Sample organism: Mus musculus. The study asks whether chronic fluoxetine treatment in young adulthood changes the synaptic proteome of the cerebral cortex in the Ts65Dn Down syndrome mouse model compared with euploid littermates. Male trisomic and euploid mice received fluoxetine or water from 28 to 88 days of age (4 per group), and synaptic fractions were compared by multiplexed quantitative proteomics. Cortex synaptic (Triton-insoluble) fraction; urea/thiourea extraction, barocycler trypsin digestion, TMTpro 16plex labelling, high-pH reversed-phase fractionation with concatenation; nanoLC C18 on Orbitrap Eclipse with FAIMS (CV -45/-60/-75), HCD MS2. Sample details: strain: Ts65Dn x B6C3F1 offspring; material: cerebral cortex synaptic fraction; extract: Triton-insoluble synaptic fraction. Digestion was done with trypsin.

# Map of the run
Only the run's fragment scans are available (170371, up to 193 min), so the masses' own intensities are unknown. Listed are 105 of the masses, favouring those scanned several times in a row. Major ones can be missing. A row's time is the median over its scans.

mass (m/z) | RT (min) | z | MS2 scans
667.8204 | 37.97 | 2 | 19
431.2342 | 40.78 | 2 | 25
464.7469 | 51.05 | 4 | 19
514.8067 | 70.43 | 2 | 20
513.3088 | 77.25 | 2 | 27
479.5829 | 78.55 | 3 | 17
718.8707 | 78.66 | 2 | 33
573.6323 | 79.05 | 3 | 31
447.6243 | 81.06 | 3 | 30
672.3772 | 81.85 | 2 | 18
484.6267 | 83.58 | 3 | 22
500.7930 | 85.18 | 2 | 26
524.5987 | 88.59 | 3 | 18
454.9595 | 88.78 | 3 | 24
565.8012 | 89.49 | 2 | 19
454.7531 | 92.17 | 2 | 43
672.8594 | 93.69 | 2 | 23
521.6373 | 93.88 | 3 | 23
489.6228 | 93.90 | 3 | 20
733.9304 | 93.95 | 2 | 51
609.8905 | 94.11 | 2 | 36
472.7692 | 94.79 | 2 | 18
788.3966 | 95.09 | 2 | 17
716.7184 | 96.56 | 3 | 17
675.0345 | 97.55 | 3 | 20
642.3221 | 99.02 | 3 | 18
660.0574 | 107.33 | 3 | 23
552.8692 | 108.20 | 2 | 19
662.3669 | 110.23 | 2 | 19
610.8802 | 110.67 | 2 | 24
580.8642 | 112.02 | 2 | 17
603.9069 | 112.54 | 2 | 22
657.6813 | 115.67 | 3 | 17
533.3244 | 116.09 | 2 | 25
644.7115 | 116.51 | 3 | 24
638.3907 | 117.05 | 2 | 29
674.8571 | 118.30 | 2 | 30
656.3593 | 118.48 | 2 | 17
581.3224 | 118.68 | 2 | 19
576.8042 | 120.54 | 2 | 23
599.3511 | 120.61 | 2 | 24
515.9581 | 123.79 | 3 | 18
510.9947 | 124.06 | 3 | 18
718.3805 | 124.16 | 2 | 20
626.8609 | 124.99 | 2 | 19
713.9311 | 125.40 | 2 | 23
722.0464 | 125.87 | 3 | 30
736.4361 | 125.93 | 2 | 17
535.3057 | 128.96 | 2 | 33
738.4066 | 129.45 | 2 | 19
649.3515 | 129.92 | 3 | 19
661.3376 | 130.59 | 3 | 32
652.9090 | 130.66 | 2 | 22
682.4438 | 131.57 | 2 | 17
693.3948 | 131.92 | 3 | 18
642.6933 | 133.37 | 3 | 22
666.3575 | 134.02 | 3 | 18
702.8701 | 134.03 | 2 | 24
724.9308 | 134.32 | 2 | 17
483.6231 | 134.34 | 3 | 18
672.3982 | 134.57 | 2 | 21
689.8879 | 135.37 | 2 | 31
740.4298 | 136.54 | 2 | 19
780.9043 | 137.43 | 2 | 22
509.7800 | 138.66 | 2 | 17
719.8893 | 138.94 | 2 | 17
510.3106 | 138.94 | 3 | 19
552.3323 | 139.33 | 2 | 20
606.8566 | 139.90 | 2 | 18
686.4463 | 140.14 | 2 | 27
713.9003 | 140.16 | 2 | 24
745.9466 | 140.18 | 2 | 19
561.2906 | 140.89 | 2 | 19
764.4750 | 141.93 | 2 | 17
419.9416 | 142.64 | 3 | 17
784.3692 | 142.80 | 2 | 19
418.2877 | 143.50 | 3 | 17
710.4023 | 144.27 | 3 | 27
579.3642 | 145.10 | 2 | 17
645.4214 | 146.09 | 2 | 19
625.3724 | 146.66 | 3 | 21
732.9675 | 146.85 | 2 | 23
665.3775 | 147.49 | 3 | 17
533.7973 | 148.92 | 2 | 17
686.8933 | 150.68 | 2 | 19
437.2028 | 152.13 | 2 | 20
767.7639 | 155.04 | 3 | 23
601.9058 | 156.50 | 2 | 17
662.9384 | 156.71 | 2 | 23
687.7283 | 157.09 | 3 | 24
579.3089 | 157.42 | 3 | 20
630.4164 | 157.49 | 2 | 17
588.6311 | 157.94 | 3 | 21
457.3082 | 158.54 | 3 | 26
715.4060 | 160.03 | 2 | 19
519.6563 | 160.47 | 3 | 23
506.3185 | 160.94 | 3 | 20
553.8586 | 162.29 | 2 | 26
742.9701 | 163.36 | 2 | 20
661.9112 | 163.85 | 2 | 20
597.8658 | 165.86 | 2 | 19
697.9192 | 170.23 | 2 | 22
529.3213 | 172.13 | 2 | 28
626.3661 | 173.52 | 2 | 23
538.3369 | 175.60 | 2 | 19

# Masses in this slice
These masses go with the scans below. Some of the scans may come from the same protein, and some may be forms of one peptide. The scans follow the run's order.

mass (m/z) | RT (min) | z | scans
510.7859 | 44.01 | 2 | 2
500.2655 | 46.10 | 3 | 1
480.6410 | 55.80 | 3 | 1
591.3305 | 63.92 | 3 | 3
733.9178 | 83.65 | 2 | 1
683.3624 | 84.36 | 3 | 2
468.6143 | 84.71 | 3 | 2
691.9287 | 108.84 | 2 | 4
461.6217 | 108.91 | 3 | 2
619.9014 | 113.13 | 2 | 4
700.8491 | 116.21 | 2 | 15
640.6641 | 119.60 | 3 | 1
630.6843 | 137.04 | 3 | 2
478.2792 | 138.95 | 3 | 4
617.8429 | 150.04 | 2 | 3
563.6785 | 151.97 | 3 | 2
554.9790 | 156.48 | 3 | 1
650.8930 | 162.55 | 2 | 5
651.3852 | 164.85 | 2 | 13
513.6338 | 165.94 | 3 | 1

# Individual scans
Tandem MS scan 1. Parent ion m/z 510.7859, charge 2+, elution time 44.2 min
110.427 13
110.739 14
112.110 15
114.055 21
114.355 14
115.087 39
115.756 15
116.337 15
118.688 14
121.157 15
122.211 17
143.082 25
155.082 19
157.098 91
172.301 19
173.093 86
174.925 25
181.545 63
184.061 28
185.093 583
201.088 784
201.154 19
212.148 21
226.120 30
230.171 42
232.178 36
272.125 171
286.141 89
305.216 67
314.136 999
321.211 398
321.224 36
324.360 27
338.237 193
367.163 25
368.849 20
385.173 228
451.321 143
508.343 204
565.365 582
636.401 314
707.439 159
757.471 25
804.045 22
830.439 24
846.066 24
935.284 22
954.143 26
Peptide candidates: {"(+42.01)-AAEAAGGK(+304.21)": "99%"}
Interpreted peaks:
451.321  y1
508.343  y2
565.365  y3
636.401  y4
707.439  y5
114.055  b1
185.093  b2
314.136  b3
385.173  b4
367.163  b4-H2O
157.098  a2
286.141  a3
115.087  AA-CO internal
143.082  AA internal
173.093  AE-CO internal
201.088  AE internal
272.125  AEA internal
305.216  tag ion

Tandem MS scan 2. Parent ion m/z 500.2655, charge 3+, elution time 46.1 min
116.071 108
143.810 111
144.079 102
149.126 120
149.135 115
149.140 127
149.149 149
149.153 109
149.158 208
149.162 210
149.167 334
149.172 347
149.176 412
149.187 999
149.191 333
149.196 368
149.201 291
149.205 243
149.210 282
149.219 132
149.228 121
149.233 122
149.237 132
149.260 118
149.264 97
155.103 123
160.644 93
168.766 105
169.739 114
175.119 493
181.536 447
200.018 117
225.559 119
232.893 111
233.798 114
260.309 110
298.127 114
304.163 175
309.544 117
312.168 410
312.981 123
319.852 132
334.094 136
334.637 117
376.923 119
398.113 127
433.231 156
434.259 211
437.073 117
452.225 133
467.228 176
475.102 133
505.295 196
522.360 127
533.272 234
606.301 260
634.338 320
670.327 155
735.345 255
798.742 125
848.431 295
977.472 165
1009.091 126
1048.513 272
Peptide candidates: {"(+304.21)-EAEIEYRER": "99%"}
Interpreted peaks:
175.119  y1
304.163  y2
312.168  y4(2+)
433.231  y6(2+)
533.272  y8(2+)
434.259  b1
505.295  b2
634.338  b3
606.301  y4-NH3
735.345  y5-NH3
848.431  y6-NH3
977.472  y7-NH3
1048.513  y8-NH3

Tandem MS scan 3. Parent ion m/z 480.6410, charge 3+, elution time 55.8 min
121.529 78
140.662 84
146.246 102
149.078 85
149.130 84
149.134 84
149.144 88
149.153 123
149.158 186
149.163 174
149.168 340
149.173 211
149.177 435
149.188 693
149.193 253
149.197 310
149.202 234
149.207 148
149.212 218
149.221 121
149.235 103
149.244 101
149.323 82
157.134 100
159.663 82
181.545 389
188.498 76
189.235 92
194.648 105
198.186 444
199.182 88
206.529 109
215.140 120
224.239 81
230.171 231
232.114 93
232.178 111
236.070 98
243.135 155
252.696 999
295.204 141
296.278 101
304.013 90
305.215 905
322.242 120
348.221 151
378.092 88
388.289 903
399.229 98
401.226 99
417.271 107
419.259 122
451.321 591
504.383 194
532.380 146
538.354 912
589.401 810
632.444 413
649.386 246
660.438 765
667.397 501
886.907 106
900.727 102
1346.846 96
Peptide candidates: {"K(+304.21)VGALESK(+304.21)": "90%"}
Interpreted peaks:
451.321  y1
538.354  y2
667.397  y3
532.380  b2
589.401  b3
295.204  b3(2+)
660.438  b4
649.386  y3-H2O
504.383  a2
632.444  a4
305.215  tag ion

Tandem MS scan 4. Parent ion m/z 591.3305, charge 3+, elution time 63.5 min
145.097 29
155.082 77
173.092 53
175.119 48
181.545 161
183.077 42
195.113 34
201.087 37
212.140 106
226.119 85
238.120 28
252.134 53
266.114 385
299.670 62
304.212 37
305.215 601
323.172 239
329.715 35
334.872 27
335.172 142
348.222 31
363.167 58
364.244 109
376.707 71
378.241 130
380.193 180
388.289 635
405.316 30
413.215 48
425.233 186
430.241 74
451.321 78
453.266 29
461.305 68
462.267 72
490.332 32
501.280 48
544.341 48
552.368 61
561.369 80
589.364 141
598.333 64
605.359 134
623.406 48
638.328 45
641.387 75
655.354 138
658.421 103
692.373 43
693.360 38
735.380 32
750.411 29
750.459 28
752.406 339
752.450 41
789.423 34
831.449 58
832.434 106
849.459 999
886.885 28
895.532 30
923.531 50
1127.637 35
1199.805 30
Peptide candidates: none found

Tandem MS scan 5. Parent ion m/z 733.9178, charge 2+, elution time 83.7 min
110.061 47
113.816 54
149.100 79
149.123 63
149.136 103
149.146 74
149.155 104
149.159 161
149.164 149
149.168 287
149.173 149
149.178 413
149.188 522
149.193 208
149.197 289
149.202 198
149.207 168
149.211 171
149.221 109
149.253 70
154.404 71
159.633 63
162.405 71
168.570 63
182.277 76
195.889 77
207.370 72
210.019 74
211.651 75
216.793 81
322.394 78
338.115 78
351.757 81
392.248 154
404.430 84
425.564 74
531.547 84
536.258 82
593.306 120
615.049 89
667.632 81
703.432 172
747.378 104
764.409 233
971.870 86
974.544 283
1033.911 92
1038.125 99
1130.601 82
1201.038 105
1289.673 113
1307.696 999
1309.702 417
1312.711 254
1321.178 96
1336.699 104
Peptide candidates: {"(+304.21)-STPLPGPPGSPR": "90%"}
Interpreted peaks:
764.409  y8
974.544  y10
392.248  b1
703.432  b4
593.306  y6-NH3
747.378  y8-NH3

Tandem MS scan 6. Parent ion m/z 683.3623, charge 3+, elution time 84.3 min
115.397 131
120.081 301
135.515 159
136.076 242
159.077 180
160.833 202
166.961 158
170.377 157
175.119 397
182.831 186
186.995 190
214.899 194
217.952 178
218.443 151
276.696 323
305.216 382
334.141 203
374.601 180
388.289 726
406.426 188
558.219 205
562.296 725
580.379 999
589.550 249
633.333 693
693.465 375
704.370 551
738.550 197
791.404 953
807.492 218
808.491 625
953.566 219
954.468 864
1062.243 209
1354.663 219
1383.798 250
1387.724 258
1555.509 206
Peptide candidates: {"K(+304.21)FLDASQYSAAGGSSVR": "98%"}
Interpreted peaks:
175.119  y1
562.296  y6
633.333  y7
704.370  y8
791.404  y9
954.468  y10
580.379  b2
693.465  b3
808.491  b4
159.077  AS internal
120.081  immonium F
136.076  immonium Y
305.216  tag ion

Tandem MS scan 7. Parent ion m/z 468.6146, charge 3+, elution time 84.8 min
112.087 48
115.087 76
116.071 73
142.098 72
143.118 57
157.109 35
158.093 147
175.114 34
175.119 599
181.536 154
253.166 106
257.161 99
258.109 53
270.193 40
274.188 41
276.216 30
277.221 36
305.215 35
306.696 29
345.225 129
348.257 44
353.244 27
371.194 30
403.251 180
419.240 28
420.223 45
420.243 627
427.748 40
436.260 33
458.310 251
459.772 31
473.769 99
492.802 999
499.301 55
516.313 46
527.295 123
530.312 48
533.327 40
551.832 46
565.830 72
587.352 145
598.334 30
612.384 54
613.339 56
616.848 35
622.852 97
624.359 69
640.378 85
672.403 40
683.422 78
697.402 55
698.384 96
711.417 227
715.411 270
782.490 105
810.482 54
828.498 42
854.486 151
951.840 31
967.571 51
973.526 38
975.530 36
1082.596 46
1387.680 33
Peptide candidates: {"(+304.21)-DLRQELAVR": "99%"}
Interpreted peaks:
175.119  y1
274.188  y2
345.225  y3
458.310  y4
587.352  y5
715.411  y6
436.260  y7(2+)
492.802  y8(2+)
420.243  b1
533.327  b2
473.769  b5(2+)
530.312  b6(2+)
565.830  b7(2+)
157.109  y1-H2O
158.093  y1-NH3
257.161  y2-NH3
697.402  y6-H2O
698.384  y6-NH3
854.486  y7-NH3
427.748  y7-NH3(2+)
967.571  y8-NH3
672.403  b3-NH3
258.109  QE internal
270.193  LR internal
371.194  QEL internal
527.295  LRQE internal
112.087  immonium R-NH3
305.215  tag ion

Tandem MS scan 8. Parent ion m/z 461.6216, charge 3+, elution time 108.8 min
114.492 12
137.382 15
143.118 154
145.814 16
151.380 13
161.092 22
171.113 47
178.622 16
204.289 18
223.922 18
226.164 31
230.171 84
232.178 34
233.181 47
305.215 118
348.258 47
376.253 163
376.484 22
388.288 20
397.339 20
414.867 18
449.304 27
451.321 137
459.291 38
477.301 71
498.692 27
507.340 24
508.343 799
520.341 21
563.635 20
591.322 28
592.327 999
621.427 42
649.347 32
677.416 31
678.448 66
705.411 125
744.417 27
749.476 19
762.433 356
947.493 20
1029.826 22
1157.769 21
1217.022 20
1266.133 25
Peptide candidates: {"(+304.21)-ATDLGLGK(+304.21)": "99%"}
Interpreted peaks:
451.321  y1
226.164  y1(2+)
508.343  y2
621.427  y3
678.448  y4
376.253  b1
477.301  b2
592.327  b3
705.411  b4
762.433  b5
459.291  b2-H2O
744.417  b5-H2O
348.258  a1
449.304  a2
677.416  a4
143.118  LG-CO internal
171.113  LG internal
305.215  tag ion

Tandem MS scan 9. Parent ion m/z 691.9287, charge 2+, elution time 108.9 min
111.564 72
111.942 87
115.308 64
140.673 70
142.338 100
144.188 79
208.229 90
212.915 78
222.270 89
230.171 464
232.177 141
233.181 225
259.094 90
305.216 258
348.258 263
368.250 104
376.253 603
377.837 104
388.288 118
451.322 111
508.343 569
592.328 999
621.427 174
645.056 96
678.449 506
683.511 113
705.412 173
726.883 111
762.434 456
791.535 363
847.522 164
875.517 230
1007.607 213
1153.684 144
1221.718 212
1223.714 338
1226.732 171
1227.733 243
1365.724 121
Same neutral mass as scan 8, at another charge and at about the same time. Recurring here: scan 8's b1, b3, b4, b5, y1, y2, y3 and y4.
Peptide candidates: {"(+304.21)-ATDLGLGK(+304.21)": "99%"}
Interpreted peaks:
451.322  y1
508.343  y2
621.427  y3
678.449  y4
791.535  y5
1007.607  y7
376.253  b1
592.328  b3
705.412  b4
762.434  b5
875.517  b6
348.258  a1
847.522  a6
305.216  tag ion

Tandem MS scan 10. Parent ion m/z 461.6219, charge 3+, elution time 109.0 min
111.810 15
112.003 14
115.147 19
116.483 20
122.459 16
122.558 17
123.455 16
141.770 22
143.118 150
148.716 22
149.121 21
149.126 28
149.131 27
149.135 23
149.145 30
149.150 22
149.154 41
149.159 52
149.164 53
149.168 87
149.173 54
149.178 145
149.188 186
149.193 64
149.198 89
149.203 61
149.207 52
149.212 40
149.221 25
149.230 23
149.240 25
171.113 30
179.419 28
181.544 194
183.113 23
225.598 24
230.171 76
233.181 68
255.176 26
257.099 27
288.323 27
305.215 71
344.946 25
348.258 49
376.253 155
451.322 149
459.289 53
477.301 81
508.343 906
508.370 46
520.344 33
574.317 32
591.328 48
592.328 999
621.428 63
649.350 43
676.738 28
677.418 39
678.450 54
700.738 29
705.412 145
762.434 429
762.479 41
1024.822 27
The same precursor as scan 8 and at about the same time. Shared peaks include that scan's b2, b3, b4, b5, y1, y2, y3 and y4.
Peptide candidates: {"(+304.21)-ATDLGLGK(+304.21)": "99%"}
Interpreted peaks:
451.322  y1
508.343  y2
621.428  y3
678.450  y4
376.253  b1
477.301  b2
592.328  b3
705.412  b4
762.434  b5
459.289  b2-H2O
574.317  b3-H2O
348.258  a1
677.418  a4
143.118  LG-CO internal
171.113  LG internal
305.215  tag ion

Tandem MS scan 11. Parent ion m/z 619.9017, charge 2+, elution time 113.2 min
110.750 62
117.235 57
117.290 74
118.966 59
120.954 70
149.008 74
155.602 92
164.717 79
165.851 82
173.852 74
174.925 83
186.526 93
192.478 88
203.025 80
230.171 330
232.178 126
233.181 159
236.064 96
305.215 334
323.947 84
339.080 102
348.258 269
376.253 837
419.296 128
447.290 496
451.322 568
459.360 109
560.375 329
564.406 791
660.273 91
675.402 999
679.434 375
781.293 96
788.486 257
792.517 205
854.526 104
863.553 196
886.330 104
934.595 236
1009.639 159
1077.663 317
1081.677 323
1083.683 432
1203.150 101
Peptide candidates: none found

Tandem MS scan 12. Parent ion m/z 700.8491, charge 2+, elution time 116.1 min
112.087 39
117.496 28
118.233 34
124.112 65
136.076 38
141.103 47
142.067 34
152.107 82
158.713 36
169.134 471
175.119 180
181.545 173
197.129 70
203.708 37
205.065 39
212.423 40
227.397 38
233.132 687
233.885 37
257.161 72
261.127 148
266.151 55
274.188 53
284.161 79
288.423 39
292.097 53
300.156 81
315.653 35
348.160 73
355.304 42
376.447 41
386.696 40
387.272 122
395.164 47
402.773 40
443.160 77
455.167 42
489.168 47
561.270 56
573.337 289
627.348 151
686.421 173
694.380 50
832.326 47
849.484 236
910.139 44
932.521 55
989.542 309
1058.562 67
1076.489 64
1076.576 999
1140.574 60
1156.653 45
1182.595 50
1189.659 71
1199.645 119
Peptide candidates: no reliable match

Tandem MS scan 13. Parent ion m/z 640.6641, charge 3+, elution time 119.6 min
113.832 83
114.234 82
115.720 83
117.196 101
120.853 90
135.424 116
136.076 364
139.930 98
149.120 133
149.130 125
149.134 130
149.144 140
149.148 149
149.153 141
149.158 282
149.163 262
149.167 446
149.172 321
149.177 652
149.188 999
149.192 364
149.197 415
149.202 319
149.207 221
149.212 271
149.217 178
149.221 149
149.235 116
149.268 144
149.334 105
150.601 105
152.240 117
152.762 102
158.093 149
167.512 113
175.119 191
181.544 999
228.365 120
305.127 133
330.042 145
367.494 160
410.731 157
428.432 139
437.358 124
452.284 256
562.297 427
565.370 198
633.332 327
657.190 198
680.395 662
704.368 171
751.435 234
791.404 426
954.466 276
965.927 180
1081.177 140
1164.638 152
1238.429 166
Against scan 6, this peptide measures about 128.09 Da lighter. Shared peaks include scan 6's y1, y6, y7, y8, y9 and y10. Moved by the same mass: that scan's b2 to 452.284 (b1 here), b3 to 565.370 (b2 here), b4 to 680.395 (b3 here).
Peptide candidates: {"(+304.21)-FLDASQYSAAGGSSVR": "99%"}
Interpreted peaks:
175.119  y1
562.297  y6
633.332  y7
704.368  y8
791.404  y9
954.466  y10
452.284  b1
565.370  b2
680.395  b3
751.435  b4
158.093  y1-NH3
136.076  immonium Y

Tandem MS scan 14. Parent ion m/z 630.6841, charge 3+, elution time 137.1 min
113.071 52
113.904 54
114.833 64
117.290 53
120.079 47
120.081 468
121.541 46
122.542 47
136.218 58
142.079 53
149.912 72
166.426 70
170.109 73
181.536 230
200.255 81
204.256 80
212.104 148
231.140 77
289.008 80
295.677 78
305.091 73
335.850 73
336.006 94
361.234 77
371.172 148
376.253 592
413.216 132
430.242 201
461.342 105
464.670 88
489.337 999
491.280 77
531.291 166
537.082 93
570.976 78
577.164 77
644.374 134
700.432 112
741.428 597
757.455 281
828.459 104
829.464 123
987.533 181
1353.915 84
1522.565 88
Peptide candidates: {"(+304.21)-AIPNGFGTSPLTPSAR": "99%"}
Interpreted peaks:
430.242  y4
531.291  y5
644.374  y6
741.428  y7
828.459  y8
376.253  b1
489.337  b2
700.432  b4
757.455  b5
413.216  y4-NH3
461.342  a2
212.104  PN internal
120.081  immonium F

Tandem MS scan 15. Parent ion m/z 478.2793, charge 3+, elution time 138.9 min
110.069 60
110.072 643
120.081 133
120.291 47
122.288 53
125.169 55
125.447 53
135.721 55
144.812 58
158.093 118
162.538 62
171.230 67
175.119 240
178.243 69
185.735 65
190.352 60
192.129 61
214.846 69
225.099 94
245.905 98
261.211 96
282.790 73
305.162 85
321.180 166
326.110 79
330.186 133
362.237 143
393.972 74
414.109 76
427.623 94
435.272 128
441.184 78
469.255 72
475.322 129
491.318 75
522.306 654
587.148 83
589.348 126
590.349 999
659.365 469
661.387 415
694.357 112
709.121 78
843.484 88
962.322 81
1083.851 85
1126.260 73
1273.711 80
Peptide candidates: {"(+304.21)-GIDAIHSIFR": "99%"}
Interpreted peaks:
175.119  y1
435.272  y3
522.306  y4
659.365  y5
330.186  y5(2+)
843.484  y7
362.237  b1
475.322  b2
590.349  b3
661.387  b4
158.093  y1-NH3
305.162  y2-NH3
321.180  y5-H2O(2+)
225.099  HS internal
110.072  immonium H
120.081  immonium F

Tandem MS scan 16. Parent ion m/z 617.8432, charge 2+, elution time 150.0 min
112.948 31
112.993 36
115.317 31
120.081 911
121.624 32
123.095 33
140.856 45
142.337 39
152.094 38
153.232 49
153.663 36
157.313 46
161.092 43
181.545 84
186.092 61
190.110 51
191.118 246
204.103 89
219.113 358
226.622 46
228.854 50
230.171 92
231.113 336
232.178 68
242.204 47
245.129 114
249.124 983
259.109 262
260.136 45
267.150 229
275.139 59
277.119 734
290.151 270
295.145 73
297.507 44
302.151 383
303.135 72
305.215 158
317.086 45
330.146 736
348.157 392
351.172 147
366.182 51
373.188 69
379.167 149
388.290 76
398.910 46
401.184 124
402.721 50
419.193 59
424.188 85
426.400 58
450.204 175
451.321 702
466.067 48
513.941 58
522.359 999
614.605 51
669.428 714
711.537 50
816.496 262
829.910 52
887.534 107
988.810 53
Peptide candidates: {"EFAAFFAK(+304.21)": "99%"}
Interpreted peaks:
451.321  y1
522.359  y2
669.428  y3
816.496  y4
887.534  y5
277.119  b2
348.157  b3
419.193  b4
259.109  b2-H2O
330.146  b3-H2O
401.184  b4-H2O
249.124  a2
191.118  FA-CO internal
219.113  FA internal
267.150  FF-CO internal
290.151  FAA internal
295.145  FF internal
366.182  AFF internal
120.081  immonium F
305.215  tag ion

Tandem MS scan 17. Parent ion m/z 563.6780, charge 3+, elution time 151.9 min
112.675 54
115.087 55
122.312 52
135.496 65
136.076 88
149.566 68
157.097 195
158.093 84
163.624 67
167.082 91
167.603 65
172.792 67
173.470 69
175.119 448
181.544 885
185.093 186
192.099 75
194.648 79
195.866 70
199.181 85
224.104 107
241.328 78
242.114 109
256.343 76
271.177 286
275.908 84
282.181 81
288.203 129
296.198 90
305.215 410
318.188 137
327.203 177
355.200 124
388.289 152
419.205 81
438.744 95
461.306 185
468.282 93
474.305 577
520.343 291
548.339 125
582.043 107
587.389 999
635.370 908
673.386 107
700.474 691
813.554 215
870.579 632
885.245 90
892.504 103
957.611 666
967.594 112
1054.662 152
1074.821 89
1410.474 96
Peptide candidates: {"SK(+304.21)DPSGLLISVIR": "99%"}
Interpreted peaks:
175.119  y1
288.203  y2
474.305  y4
587.389  y5
700.474  y6
813.554  y7
870.579  y8
957.611  y9
1054.662  y10
520.343  b2
635.370  b3
318.188  b3(2+)
438.744  b6(2+)
158.093  y1-NH3
271.177  y2-NH3
157.097  PS-CO internal
167.082  PS-H2O internal
185.093  PS internal
224.104  PSG-H2O internal
242.114  PSG internal
355.200  PSGL internal
468.282  PSGLL internal
548.339  K(+304.21)D internal
305.215  tag ion

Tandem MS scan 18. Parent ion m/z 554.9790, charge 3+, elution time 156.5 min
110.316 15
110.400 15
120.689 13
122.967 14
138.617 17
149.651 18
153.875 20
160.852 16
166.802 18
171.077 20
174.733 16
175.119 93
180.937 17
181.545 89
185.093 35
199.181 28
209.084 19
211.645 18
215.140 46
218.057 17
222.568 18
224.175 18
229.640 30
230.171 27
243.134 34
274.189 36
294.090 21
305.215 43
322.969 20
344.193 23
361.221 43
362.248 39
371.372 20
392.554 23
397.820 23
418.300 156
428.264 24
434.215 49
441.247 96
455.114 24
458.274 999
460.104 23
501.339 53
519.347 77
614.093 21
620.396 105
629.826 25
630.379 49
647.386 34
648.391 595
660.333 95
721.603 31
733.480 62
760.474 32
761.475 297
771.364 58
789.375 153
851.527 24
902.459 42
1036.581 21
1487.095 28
Peptide candidates: {"(+304.21)-LTELLESDPSVR": "99%"}
Interpreted peaks:
175.119  y1
274.189  y2
361.221  y3
458.274  y4
229.640  y4(2+)
660.333  y6
789.375  y7
902.459  y8
418.300  b1
519.347  b2
648.391  b3
761.475  b4
344.193  y3-NH3
441.247  y4-NH3
771.364  y7-H2O
501.339  b2-H2O
630.379  b3-H2O
620.396  a3
733.480  a4
185.093  PS internal
215.140  EL-CO internal
243.134  EL internal
305.215  tag ion

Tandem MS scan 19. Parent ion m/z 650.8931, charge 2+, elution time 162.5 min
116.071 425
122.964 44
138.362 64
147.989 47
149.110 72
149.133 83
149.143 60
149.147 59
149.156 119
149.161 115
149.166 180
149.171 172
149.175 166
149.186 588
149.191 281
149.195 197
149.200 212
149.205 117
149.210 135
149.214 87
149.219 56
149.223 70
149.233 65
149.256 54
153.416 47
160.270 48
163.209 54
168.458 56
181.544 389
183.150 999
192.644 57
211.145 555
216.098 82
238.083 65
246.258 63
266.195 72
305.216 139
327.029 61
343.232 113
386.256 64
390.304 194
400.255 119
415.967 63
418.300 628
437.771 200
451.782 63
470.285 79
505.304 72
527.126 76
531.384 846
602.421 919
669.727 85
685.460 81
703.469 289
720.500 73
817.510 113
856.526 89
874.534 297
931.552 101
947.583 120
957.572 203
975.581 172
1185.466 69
Peptide candidates: {"(+304.21)-LLATNGTPLP": "99%"}
Interpreted peaks:
116.071  y1
418.300  b1
531.384  b2
602.421  b3
703.469  b4
817.510  b5
874.534  b6
975.581  b7
211.145  y2-H2O
685.460  b4-H2O
856.526  b6-H2O
957.572  b7-H2O
390.304  a1
947.583  a7
305.216  tag ion

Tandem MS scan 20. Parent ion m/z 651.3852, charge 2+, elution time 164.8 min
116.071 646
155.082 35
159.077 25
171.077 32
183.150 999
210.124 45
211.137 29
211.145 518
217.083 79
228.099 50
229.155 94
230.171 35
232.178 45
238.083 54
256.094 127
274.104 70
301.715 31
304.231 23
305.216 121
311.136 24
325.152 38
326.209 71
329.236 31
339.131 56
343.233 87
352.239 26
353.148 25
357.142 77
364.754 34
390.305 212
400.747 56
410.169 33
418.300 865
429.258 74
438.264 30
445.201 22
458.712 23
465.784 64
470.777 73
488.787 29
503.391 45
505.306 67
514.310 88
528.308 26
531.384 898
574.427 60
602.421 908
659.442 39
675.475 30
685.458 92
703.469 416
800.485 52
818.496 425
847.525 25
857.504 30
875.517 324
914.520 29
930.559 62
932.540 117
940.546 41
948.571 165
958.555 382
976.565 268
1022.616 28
Compared with scan 19, this peptide measures about 0.98 Da heavier. Shared peaks include scan 19's b1, b2, b3, b4 and y1. Moved by the same mass: that scan's b5 to 818.496, b6 to 875.517, b7 to 976.565.
Peptide candidates: {"(+304.21)-LLATN(+0.98)GTPLP": "99%"}
Interpreted peaks:
116.071  y1
229.155  y2
326.209  y3
418.300  b1
531.384  b2
602.421  b3
703.469  b4
818.496  b5
875.517  b6
976.565  b7
211.145  y2-H2O
685.458  b4-H2O
800.485  b5-H2O
857.504  b6-H2O
958.555  b7-H2O
390.305  a1
503.391  a2
574.427  a3
675.475  a4
847.525  a6
948.571  a7
159.077  GT internal
217.083  TN(+0.98) internal
256.094  TN(+0.98)G-H2O internal
274.104  TN(+0.98)G internal
305.216  tag ion

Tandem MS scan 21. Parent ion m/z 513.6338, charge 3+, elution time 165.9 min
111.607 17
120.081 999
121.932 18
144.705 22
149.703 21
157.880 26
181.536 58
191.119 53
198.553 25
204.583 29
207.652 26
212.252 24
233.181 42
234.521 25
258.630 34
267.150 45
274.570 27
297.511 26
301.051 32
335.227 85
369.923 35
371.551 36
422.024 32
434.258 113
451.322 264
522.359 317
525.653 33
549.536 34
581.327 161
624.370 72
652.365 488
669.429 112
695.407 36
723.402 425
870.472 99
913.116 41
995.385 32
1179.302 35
Against scan 16, this peptide measures about 304.21 Da heavier. The peaks in common include that scan's y1, y2 and y3. Shifted by that mass: scan 16's b2 to 581.327, b3 to 652.365, b4 to 723.402.
Peptide candidates: {"(+304.21)-EFAAFFAK(+304.21)": "99%"}
Interpreted peaks:
451.322  y1
522.359  y2
669.429  y3
434.258  b1
581.327  b2
652.365  b3
723.402  b4
870.472  b5
624.370  a3
695.407  a4
120.081  immonium F

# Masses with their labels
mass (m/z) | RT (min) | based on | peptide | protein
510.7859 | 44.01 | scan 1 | (+42.01)-AAEAAGGK(+304.21) | Exoc4
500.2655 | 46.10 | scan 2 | (+304.21)-EAEIEYRER | Slc30a9
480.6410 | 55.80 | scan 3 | K(+304.21)VGALESK(+304.21) | Ndel1 (or a close relative)
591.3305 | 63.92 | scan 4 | no label | -
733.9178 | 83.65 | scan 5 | (+304.21)-STPLPGPPGSPR | Brsk1
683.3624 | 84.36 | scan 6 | K(+304.21)FLDASQYSAAGGSSVR | Exoc4
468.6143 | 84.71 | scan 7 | (+304.21)-DLRQELAVR | Ndel1
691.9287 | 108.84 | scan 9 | (+304.21)-ATDLGLGK(+304.21) | Slc30a9
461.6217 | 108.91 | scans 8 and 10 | (+304.21)-ATDLGLGK(+304.21) | Slc30a9
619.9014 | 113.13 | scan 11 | no label | -
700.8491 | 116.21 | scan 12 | no label | -
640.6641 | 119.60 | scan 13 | (+304.21)-FLDASQYSAAGGSSVR | Exoc4
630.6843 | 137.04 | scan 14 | (+304.21)-AIPNGFGTSPLTPSAR | Ndel1
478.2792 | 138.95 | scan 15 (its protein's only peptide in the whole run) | (+304.21)-GIDAIHSIFR | Bltp3b (rests on one peptide)
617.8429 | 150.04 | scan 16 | EFAAFFAK(+304.21) | Exoc4
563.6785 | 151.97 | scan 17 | SK(+304.21)DPSGLLISVIR | Exoc4
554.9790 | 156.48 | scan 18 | (+304.21)-LTELLESDPSVR | Slc30a9
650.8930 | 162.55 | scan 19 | (+304.21)-LLATNGTPLP | Brsk1
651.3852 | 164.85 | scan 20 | (+304.21)-LLATN(+0.98)GTPLP | Brsk1
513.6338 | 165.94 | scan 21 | (+304.21)-EFAAFFAK(+304.21) | Exoc4

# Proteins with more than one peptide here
- Scans 1, 6, 13, 16, 17 and 21: 5 peptides of Exocyst complex component 4 (Exoc4, O35382). These scans cover residues 2-9, 17-29, 241-257 and 425-432 of its 975 residues.
- Scans 2, 8, 9, 10 and 18: 3 peptides of Proton-coupled zinc antiporter SLC30A9, mitochondrial (Slc30a9, Q5IRJ6). These scans cover residues 195-203, 461-472 and 479-486 of its 567 residues.
- Scans 3, 7 and 14: 3 peptides of Nuclear distribution protein nudE-like 1 (Ndel1, Q9ERR1). These scans cover residues 176-184, 234-249 and 262-269 of its 345 residues. 1 of the peptides could also come from a close relative.
- Scans 5, 19 and 20: 2 peptides of Serine/threonine-protein kinase BRSK1 (Brsk1, Q5RJI5). These scans cover residues 499-510 and 769-778 of its 778 residues.